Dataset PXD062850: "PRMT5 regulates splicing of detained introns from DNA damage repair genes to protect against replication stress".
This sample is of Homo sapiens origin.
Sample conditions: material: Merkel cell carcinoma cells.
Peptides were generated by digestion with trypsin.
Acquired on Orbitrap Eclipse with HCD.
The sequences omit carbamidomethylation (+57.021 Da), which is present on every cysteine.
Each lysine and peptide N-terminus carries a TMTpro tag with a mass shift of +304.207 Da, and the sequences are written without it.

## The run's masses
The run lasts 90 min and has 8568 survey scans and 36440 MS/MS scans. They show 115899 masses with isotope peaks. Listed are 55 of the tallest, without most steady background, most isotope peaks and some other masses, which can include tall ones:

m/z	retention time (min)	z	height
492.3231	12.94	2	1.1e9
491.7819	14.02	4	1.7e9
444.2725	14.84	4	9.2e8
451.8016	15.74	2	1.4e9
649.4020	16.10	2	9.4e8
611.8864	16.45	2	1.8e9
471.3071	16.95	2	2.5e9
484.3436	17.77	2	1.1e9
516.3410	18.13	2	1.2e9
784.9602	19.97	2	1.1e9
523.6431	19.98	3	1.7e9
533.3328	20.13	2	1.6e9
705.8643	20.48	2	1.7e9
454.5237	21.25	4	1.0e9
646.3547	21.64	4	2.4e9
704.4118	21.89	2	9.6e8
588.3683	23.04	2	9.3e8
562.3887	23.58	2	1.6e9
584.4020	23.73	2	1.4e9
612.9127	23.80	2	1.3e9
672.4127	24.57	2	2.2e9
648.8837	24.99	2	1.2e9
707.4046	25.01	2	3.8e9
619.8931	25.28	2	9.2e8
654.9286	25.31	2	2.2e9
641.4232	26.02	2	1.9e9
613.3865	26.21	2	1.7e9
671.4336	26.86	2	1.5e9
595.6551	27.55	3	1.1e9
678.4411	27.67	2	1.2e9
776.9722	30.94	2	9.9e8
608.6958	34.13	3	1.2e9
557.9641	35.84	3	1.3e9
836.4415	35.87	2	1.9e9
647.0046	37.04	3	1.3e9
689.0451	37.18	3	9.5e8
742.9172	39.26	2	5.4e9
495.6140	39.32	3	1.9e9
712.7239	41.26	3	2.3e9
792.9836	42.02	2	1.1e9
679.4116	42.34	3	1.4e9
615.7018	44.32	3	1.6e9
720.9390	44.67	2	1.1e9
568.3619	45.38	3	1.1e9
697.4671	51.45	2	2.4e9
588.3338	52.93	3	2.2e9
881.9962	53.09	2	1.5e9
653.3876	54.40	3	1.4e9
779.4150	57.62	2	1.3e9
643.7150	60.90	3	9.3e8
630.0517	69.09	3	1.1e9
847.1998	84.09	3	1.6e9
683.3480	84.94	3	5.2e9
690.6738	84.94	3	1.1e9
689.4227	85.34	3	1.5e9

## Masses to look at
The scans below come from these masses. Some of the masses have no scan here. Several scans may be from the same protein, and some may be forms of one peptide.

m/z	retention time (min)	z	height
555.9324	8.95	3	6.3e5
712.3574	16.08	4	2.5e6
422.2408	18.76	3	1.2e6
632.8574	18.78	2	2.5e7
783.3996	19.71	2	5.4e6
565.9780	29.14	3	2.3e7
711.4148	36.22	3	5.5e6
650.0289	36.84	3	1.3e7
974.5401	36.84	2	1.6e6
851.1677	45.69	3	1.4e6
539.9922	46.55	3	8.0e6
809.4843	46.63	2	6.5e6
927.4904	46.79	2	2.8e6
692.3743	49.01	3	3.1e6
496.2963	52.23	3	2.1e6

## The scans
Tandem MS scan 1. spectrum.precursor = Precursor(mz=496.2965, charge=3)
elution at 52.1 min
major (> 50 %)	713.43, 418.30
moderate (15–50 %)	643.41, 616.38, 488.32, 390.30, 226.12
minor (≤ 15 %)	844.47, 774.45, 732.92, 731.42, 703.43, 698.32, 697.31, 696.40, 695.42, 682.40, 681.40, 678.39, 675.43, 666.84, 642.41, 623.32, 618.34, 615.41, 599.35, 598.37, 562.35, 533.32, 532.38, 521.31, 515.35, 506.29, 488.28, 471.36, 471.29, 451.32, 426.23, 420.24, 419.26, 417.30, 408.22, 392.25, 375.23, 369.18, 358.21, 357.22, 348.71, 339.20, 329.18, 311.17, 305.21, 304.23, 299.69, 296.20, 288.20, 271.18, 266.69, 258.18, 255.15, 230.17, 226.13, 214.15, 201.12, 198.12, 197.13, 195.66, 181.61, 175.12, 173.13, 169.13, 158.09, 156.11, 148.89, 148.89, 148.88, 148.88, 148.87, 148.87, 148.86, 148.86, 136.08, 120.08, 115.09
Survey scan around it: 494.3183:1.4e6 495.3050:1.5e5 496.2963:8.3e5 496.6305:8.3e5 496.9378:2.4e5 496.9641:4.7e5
Putative IDs:
1. LPQMPQLSIR | almost certain
Ion assignments: b1 = 418.30, y6 = 713.43, b3 = 643.41, PQ internal = 226.12, a1 = 390.30, y5 = 616.38, y4 = 488.32, intact tag = 305.21, y1 = 175.12, a3 = 615.41, y6²⁺ = 357.22, y3 = 375.23, y5-NH3 = 599.35, PQL internal = 339.20, PQ-CO internal = 198.12, y7 = 844.47, LS-CO internal = 173.13, y6-NH3²⁺ = 348.71, b2 = 515.35, PQLS internal = 426.23, y2 = 288.20, y6-H2O = 695.42, y6-NH3 = 696.40, y2-NH3 = 271.18, y3-NH3 = 358.21, b4 = 774.45, y1-NH3 = 158.09, y4-NH3 = 471.29, LS internal = 201.12, y5-H2O = 598.37, QLS-H2O internal = 311.17, QLS internal = 329.18, y5-H2O²⁺ = 299.69

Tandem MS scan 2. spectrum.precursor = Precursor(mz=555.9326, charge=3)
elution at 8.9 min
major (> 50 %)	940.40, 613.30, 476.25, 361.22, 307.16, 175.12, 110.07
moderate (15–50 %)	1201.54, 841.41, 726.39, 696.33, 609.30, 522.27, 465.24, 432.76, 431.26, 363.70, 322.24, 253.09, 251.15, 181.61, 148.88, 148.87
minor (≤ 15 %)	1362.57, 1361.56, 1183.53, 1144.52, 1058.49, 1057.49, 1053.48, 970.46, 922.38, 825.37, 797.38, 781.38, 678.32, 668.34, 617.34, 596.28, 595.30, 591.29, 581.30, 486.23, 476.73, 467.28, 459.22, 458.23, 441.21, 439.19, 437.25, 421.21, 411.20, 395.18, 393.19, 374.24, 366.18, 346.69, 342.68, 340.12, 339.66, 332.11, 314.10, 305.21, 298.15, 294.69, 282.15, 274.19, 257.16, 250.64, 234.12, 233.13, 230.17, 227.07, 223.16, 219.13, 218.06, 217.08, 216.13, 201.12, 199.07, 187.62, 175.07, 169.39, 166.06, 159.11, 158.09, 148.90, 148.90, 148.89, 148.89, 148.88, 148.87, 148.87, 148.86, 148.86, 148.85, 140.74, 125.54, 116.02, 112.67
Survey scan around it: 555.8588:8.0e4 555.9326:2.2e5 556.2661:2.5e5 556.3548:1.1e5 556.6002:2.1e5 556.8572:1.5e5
Putative IDs:
1. CGSSEDLHDSVR | almost certain
Ion assignments: y4 = 476.25, y5²⁺ = 307.16, y3 = 361.22, y5 = 613.30, b6 = 940.40, immonium H = 110.07, y1 = 175.12, y6 = 726.39, b2 = 522.27, b3 = 609.30, b1 = 465.24, b4 = 696.33, y11 = 1201.54, HD internal = 253.09, y7 = 841.41, y6²⁺ = 363.70, LH internal = 251.15, b4-H2O = 678.32, b5 = 825.37, b3-H2O = 591.29, b7 = 1053.48, y8 = 970.46, y1-NH3 = 158.09, a3 = 581.30, y5-NH3 = 596.28, y9+i = 1058.49, a4 = 668.34, intact tag = 305.21, y2-NH3 = 257.16, y4-H2O = 458.23, y9 = 1057.49, y2 = 274.19, SED internal = 332.11, SE internal = 217.08, y4-NH3 = 459.22, HDSV internal = 439.19, HDS internal = 340.12, DLH internal = 366.18, a1 = 437.25, SE-H2O internal = 199.07, y7²⁺ = 421.21, a5 = 797.38, y5-H2O = 595.30, y10 = 1144.52, y11-H2O = 1183.53, b6-H2O = 922.38, SED-H2O internal = 314.10, LH-CO internal = 223.16, y5-H2O²⁺ = 298.15, SS internal = 175.07, y8-H2O²⁺ = 476.73

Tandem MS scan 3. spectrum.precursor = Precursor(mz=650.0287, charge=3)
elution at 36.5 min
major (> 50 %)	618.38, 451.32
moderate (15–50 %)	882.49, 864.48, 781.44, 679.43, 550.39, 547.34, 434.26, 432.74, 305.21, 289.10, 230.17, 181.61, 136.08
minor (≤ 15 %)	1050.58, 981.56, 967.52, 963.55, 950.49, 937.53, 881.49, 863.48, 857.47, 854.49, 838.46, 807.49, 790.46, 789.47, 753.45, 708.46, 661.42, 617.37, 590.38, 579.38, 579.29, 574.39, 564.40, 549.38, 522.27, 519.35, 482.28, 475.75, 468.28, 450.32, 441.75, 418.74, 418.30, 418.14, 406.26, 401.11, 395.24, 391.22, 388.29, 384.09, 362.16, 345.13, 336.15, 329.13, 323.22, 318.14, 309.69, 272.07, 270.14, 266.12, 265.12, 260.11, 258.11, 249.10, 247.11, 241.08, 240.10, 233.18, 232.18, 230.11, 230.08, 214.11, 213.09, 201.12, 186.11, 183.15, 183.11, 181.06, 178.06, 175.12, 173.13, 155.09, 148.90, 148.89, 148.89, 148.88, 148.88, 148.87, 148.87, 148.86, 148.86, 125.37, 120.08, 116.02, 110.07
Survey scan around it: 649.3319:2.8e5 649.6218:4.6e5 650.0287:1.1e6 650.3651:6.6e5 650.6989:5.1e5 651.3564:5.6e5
Putative IDs:
1. ELAYTVCQEVK | almost certain
Ion assignments: y1 = 451.32, b3 = 618.38, y2 = 550.39, b5-H2O = 864.48, b4 = 781.44, b2 = 547.34, b5 = 882.49, immonium Y = 136.08, b1 = 434.26, y3 = 679.43, CQ internal = 289.10, intact tag = 305.21, YT-H2O internal = 247.11, CQE internal = 418.14, b6-H2O = 963.55, y4-NH3 = 790.46, a4 = 753.45, a3 = 590.38, b6 = 981.56, y5 = 967.52, TV internal = 201.12, y3-H2O = 661.42, QE internal = 258.11, TV-CO internal = 173.13, y4 = 807.49, a1 = 406.26, y4-H2O²⁺ = 395.24, QE-H2O internal = 240.10, a2 = 519.35, y5-NH3²⁺ = 475.75, y4-H2O = 789.47, AYT-H2O internal = 318.14, VC internal = 260.11, a5 = 854.49, TV-H2O internal = 183.11, QE-CO internal = 230.11, AYT internal = 336.15, y5-NH3 = 950.49, YT internal = 265.12

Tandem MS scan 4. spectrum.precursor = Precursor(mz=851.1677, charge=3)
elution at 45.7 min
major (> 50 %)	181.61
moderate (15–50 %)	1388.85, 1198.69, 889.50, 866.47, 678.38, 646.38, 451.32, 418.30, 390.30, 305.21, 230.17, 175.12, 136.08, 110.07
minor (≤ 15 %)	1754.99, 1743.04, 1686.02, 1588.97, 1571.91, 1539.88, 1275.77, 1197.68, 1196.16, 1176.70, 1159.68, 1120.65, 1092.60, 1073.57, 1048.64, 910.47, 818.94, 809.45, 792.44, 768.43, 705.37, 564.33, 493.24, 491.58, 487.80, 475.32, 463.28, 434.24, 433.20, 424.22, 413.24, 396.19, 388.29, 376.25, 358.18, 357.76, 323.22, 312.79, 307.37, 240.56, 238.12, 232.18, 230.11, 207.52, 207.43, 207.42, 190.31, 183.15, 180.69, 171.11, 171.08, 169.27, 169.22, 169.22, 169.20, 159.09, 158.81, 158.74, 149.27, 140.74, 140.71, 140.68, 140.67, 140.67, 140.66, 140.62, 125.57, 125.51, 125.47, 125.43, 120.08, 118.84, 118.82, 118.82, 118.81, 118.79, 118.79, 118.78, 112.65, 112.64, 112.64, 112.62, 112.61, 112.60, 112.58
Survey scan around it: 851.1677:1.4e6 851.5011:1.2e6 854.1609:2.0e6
Putative IDs:
1. LGGNYGPTVLVQQEALKR | almost certain
Ion assignments: y1 = 175.12, intact tag = 305.21, immonium Y = 136.08, b6 = 866.47, b1 = 418.30, y9 = 1388.85, a1 = 390.30, b4 = 646.38, b5 = 809.45, y13 = 1743.04, y12 = 1686.02, y7 = 1176.70, y8 = 1275.77, y11 = 1588.97, y6 = 1048.64, y7-NH3 = 1159.68, b2 = 475.32

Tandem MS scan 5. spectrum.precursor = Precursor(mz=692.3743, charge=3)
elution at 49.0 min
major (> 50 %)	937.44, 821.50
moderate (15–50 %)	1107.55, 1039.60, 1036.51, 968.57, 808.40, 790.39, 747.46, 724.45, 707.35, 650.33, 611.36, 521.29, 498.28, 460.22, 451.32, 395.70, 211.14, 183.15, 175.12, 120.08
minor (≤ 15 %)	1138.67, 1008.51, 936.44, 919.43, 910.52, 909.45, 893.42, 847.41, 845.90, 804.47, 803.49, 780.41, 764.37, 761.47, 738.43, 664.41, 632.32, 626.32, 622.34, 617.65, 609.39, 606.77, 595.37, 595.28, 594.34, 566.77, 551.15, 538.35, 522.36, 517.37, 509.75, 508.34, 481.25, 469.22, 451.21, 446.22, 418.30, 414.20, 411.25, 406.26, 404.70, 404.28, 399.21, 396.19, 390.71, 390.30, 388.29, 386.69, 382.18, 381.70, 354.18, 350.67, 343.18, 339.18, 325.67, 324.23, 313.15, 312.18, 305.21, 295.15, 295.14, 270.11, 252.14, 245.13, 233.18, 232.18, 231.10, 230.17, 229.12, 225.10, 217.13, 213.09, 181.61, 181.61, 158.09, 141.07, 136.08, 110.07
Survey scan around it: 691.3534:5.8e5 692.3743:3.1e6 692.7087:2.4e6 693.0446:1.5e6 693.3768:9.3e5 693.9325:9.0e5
Putative IDs:
1. TDEGTEVAFPLLVSHR | almost certain
Ion assignments: y7 = 821.50, b6 = 937.44, b5-H2O = 790.39, y5 = 611.36, y8 = 968.57, y9 = 1039.60, immonium F = 120.08, b5 = 808.40, b2 = 521.29, b4 = 707.35, y6 = 724.45, y1 = 175.12, y4 = 498.28, b3 = 650.33, b7 = 1036.51, PL-CO internal = 183.15, PL internal = 211.14, b8 = 1107.55, intact tag = 305.21, y3 = 399.21, y7²⁺ = 411.25, PLL internal = 324.23, b6-H2O = 919.43, a6 = 909.45, y10 = 1138.67, b1 = 406.26, y3-NH3 = 382.18, y7-NH3 = 804.47, immonium H = 110.07, b3-H2O = 632.32, SH internal = 225.10, y2-NH3 = 295.15, a5 = 780.41, y2 = 312.18, TE-H2O internal = 213.09, y4-NH3 = 481.25, y7-H2O = 803.49, y1-NH3 = 158.09, FP-CO internal = 217.13, TE internal = 231.10, y5-NH3 = 594.34, EV internal = 229.12, a3 = 622.34, a7 = 1008.51, FP internal = 245.13

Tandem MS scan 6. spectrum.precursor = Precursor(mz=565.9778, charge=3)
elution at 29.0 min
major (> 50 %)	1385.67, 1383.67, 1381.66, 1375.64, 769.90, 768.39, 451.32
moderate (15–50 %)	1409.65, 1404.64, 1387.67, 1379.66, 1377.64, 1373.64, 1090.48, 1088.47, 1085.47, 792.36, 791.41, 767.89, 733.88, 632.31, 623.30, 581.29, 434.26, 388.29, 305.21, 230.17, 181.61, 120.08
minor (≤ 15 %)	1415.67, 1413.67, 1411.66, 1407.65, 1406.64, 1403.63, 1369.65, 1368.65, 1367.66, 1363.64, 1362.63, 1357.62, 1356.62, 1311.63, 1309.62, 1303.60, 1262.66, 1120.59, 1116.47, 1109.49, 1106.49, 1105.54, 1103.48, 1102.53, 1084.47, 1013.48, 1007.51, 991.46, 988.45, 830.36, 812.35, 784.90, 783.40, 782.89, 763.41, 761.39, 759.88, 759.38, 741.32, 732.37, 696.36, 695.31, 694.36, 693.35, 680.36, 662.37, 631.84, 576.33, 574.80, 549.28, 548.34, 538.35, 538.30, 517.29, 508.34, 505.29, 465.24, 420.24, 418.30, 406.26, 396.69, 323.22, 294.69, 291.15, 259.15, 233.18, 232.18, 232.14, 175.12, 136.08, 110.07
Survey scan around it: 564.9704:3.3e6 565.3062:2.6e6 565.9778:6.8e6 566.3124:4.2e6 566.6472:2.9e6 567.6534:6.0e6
Putative IDs: none found

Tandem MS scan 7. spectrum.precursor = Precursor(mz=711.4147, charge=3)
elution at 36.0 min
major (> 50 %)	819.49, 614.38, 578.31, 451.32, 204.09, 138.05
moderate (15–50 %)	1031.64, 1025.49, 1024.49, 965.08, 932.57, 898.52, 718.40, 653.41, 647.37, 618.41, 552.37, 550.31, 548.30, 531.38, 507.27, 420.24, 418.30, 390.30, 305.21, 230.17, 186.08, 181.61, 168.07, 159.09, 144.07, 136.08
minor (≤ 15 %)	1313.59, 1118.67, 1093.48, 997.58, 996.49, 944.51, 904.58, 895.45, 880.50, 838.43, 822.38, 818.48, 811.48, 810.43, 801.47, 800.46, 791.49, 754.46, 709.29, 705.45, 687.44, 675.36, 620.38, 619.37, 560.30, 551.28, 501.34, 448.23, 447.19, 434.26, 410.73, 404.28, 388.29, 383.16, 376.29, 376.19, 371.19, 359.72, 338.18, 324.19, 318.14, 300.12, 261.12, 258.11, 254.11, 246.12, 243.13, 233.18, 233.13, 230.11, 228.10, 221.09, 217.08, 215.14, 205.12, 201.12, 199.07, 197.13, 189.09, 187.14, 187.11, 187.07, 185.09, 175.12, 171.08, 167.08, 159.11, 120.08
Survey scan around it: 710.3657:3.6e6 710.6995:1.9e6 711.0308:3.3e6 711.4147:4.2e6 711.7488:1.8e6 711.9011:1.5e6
Putative IDs:
1. IISSNIVSGTTTK + O-linked sugar of composition HexNAc1 (+203.079 Da) (site open) | highly likely
Ion assignments: ox HexNAc fragment = 138.05, y1 = 451.32, b5 = 819.49, ox HexNAc = 204.09, b1 = 418.30, b6 = 932.57, intact tag = 305.21, ox HexNAc-H2O = 186.08, y6 = 898.52, y2 = 552.37, b2 = 531.38, ox HexNAc-2H2O = 168.07, b7 = 1031.64, ox HexNAc fragment = 144.07, y10-H2O²⁺ = 647.37, Y0²⁺ = 965.08, y3 = 653.41, a1 = 390.30, b3 = 618.41, y5 = 811.48, b4 = 705.45, y7 = 997.58, a6 = 904.58, b4-H2O = 687.44, b5-H2O = 801.47, VS-CO internal = 159.11, y6-H2O = 880.50, y4 = 754.46, b8 = 1118.67, a5 = 791.49, VS internal = 187.11, IS internal = 201.12

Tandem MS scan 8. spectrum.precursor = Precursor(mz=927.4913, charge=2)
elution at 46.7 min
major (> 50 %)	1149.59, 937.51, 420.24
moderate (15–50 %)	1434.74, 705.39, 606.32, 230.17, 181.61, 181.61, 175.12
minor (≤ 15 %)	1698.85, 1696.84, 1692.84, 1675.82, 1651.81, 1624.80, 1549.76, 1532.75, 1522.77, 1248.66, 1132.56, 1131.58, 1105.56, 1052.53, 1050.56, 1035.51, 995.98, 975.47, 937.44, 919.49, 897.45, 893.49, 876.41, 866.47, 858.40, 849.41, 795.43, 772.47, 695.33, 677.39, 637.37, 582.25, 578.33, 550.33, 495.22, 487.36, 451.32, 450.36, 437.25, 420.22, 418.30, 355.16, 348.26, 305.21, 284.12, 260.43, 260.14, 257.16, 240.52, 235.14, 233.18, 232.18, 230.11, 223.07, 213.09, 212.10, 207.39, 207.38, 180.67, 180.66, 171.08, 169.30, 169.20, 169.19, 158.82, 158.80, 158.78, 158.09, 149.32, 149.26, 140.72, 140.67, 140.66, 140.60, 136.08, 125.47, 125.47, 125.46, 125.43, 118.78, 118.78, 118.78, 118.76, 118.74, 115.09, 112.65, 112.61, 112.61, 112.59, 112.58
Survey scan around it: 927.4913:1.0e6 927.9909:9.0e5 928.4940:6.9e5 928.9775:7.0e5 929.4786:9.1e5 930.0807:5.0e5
Putative IDs:
1. DWVPDAAGTSLYVR | almost certain
Ion assignments: y9 = 937.51, b1 = 420.24, y11 = 1149.59, y13 = 1434.74, b2 = 606.32, y1 = 175.12, b3 = 705.39, y12 = 1248.66, PDA internal = 284.12, a3 = 677.39, a2 = 578.33, intact tag = 305.21, immonium Y = 136.08, y9-H2O = 919.49, PD internal = 213.09, y7 = 795.43, y5 = 637.37, y10 = 1052.53, y3 = 437.25, y1-NH3 = 158.09, AGT internal = 230.11, y11-NH3 = 1132.56, y3-NH3 = 420.22, PDAA internal = 355.16, y10-NH3 = 1035.51, y2-NH3 = 257.16, AGT-H2O internal = 212.10, y8 = 866.47, y11-H2O = 1131.58, y4 = 550.33

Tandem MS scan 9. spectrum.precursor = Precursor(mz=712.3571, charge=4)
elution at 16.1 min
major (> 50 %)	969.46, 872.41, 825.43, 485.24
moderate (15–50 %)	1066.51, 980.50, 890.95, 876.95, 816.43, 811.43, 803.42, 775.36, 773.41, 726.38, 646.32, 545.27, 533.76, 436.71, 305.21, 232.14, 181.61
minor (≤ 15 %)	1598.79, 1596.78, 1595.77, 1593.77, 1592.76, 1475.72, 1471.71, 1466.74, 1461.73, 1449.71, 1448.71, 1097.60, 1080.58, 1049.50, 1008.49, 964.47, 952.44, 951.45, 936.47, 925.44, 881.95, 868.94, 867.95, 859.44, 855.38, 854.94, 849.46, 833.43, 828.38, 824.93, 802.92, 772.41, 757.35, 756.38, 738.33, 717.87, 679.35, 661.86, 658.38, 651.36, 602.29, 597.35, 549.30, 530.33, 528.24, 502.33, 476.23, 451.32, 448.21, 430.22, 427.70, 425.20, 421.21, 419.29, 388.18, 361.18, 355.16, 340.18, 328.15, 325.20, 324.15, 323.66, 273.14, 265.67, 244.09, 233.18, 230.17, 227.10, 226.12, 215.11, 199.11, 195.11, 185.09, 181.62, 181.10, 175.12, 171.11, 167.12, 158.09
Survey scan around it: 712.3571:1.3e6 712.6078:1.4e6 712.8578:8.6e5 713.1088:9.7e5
Putative IDs:
1. PQQDPARPQEPTMPPPETPSEGR | almost certain
Ion assignments: y9²⁺ = 485.24, y8 = 872.41, b12²⁺ = 825.43, y9 = 969.46, b4 = 773.41, b10²⁺ = 726.38, y10²⁺ = 533.76, b12-H2O²⁺ = 816.43, y10 = 1066.51, y5 = 545.27, y6 = 646.32, y8²⁺ = 436.71, b13²⁺ = 890.95, y2 = 232.14, y7 = 775.36, intact tag = 305.21, b2 = 530.33, EP internal = 227.10, PT internal = 199.11, b9²⁺ = 661.86, PARPQE internal = 679.35, PQE internal = 355.16, EPT internal = 328.15, PP internal = 195.11, y8-H2O²⁺ = 427.70, PP-CO internal = 167.12, b3 = 658.38, y9-NH3 = 952.44, b7-NH3 = 1080.58, PPET internal = 425.20, b7²⁺ = 549.30, PAR internal = 325.20, PPE internal = 324.15, y5-NH3 = 528.24, y3²⁺ = 181.10, y1 = 175.12, b7 = 1097.60, y7-H2O = 757.35, y4 = 448.21, y5²⁺ = 273.14, b13-H2O²⁺ = 881.95, PQ internal = 226.12, QD internal = 244.09, y9-H2O = 951.45, y9-H2O²⁺ = 476.23, PT-CO internal = 171.11, y6²⁺ = 323.66, b4-NH3 = 756.38, a2 = 502.33, y8-NH3 = 855.38, y2-NH3 = 215.11, b10-NH3²⁺ = 717.87, y3 = 361.18, PS internal = 185.09, PPPE internal = 421.21, y1-NH3 = 158.09, y7²⁺ = 388.18

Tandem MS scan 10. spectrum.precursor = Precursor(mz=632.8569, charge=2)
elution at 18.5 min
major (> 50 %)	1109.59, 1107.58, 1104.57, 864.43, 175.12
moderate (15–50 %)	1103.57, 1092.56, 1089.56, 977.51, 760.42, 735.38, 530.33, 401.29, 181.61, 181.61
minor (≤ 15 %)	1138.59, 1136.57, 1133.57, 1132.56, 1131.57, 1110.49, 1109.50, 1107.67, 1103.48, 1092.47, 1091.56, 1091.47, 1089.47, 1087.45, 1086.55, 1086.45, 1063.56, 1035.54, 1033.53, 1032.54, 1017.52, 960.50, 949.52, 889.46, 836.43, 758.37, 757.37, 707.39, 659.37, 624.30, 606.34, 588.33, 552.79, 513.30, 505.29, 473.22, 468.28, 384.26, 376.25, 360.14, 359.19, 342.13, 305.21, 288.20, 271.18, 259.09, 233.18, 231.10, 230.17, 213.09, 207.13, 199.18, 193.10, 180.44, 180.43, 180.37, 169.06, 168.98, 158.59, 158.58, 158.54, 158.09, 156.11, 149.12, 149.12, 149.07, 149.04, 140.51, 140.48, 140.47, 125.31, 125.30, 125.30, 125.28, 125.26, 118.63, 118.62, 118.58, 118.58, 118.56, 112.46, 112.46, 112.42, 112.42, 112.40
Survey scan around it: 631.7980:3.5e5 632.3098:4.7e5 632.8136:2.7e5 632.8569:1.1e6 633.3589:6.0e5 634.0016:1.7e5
Putative IDs:
1. AETEELIR | almost certain
Ion assignments: y1 = 175.12, b5 = 864.43, y3 = 401.29, y4 = 530.33, y6 = 760.42, b4 = 735.38, b6 = 977.51, y2-NH3 = 271.18, b1 = 376.25, ETE internal = 360.14, b3 = 606.34, b2 = 505.29, y7 = 889.46, intact tag = 305.21, a5 = 836.43, y2 = 288.20, y1-NH3 = 158.09, ETE-H2O internal = 342.13, TEEL internal = 473.22, b3-H2O = 588.33, a4 = 707.39, a6 = 949.52, y5 = 659.37, y3-NH3 = 384.26, y4-NH3 = 513.30

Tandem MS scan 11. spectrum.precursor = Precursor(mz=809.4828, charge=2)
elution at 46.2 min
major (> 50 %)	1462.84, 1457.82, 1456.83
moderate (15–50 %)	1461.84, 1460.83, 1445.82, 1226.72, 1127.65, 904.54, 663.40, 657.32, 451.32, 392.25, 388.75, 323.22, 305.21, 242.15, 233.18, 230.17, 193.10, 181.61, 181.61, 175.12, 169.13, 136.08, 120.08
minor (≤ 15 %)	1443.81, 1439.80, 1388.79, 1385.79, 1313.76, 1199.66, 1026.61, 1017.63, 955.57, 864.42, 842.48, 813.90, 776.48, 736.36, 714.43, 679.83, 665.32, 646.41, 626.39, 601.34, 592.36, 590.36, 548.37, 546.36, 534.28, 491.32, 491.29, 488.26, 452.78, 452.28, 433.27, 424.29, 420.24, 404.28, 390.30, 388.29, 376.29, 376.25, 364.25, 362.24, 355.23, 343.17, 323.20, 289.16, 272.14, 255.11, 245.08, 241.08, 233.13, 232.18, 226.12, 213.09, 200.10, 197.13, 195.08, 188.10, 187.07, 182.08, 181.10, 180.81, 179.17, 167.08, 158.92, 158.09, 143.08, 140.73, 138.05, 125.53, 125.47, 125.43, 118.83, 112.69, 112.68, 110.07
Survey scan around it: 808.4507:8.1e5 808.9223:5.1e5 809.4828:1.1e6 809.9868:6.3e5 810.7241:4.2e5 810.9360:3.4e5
Putative IDs:
1. SVTALQLLQANR | almost certain
Ion assignments: intact tag = 305.21, b4 = 663.40, y1 = 175.12, b1 = 392.25, b6 = 904.54, y10 = 1127.65, y11 = 1226.72, b5 = 776.48, y7 = 842.48, b7 = 1017.63, b3 = 592.36, y1-NH3 = 158.09, y5 = 601.34, y9 = 1026.61, b2 = 491.32, y2-NH3 = 272.14, y8 = 955.57, y4 = 488.26, y3-NH3 = 343.17, y6 = 714.43, y2 = 289.16, a1 = 364.25

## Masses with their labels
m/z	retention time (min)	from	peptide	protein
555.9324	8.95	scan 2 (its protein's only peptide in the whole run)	CGSSEDLHDSVR	HDGFL2 (rests on one peptide)
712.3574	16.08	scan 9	PQQDPARPQEPTMPPPETPSEGR	PML
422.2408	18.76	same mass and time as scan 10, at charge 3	AETEELIR	PML
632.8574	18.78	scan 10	AETEELIR	PML
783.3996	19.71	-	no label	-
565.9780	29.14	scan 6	no label	-
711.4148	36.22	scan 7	IISSNIVSGTTTK and O-linked sugar of composition HexNAc1 (+203.079 Da), position not fixed by the fragments	EMSY
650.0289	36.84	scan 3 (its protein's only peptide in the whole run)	ELAYTVCQEVK	WARS2 (rests on one peptide)
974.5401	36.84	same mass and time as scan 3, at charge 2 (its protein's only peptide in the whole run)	ELAYTVCQEVK	WARS2 (rests on one peptide)
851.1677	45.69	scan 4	LGGNYGPTVLVQQEALKR	BCAT2
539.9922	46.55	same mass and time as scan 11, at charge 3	SVTALQLLQANR	VAT1
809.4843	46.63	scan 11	SVTALQLLQANR	VAT1
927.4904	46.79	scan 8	DWVPDAAGTSLYVR	BCAT2
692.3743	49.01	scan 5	TDEGTEVAFPLLVSHR	EMSY
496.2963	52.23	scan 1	LPQMPQLSIR	EMSY

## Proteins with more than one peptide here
- Scans 1, 5 and 7: 3 peptides of BRCA2-interacting transcriptional repressor EMSY (EMSY, Q7Z589). These scans cover residues 554-566, 841-856 and 991-1000 of its 1322 residues.
- Scans 4 and 8: 2 peptides of Branched-chain-amino-acid aminotransferase, mitochondrial (BCAT2, O15382). These scans cover residues 157-170 and 230-247 of its 392 residues.
- Scans 9 and 10: 2 peptides of Protein PML (PML, P29590). These scans cover residues 11-33 and 273-280 of its 882 residues.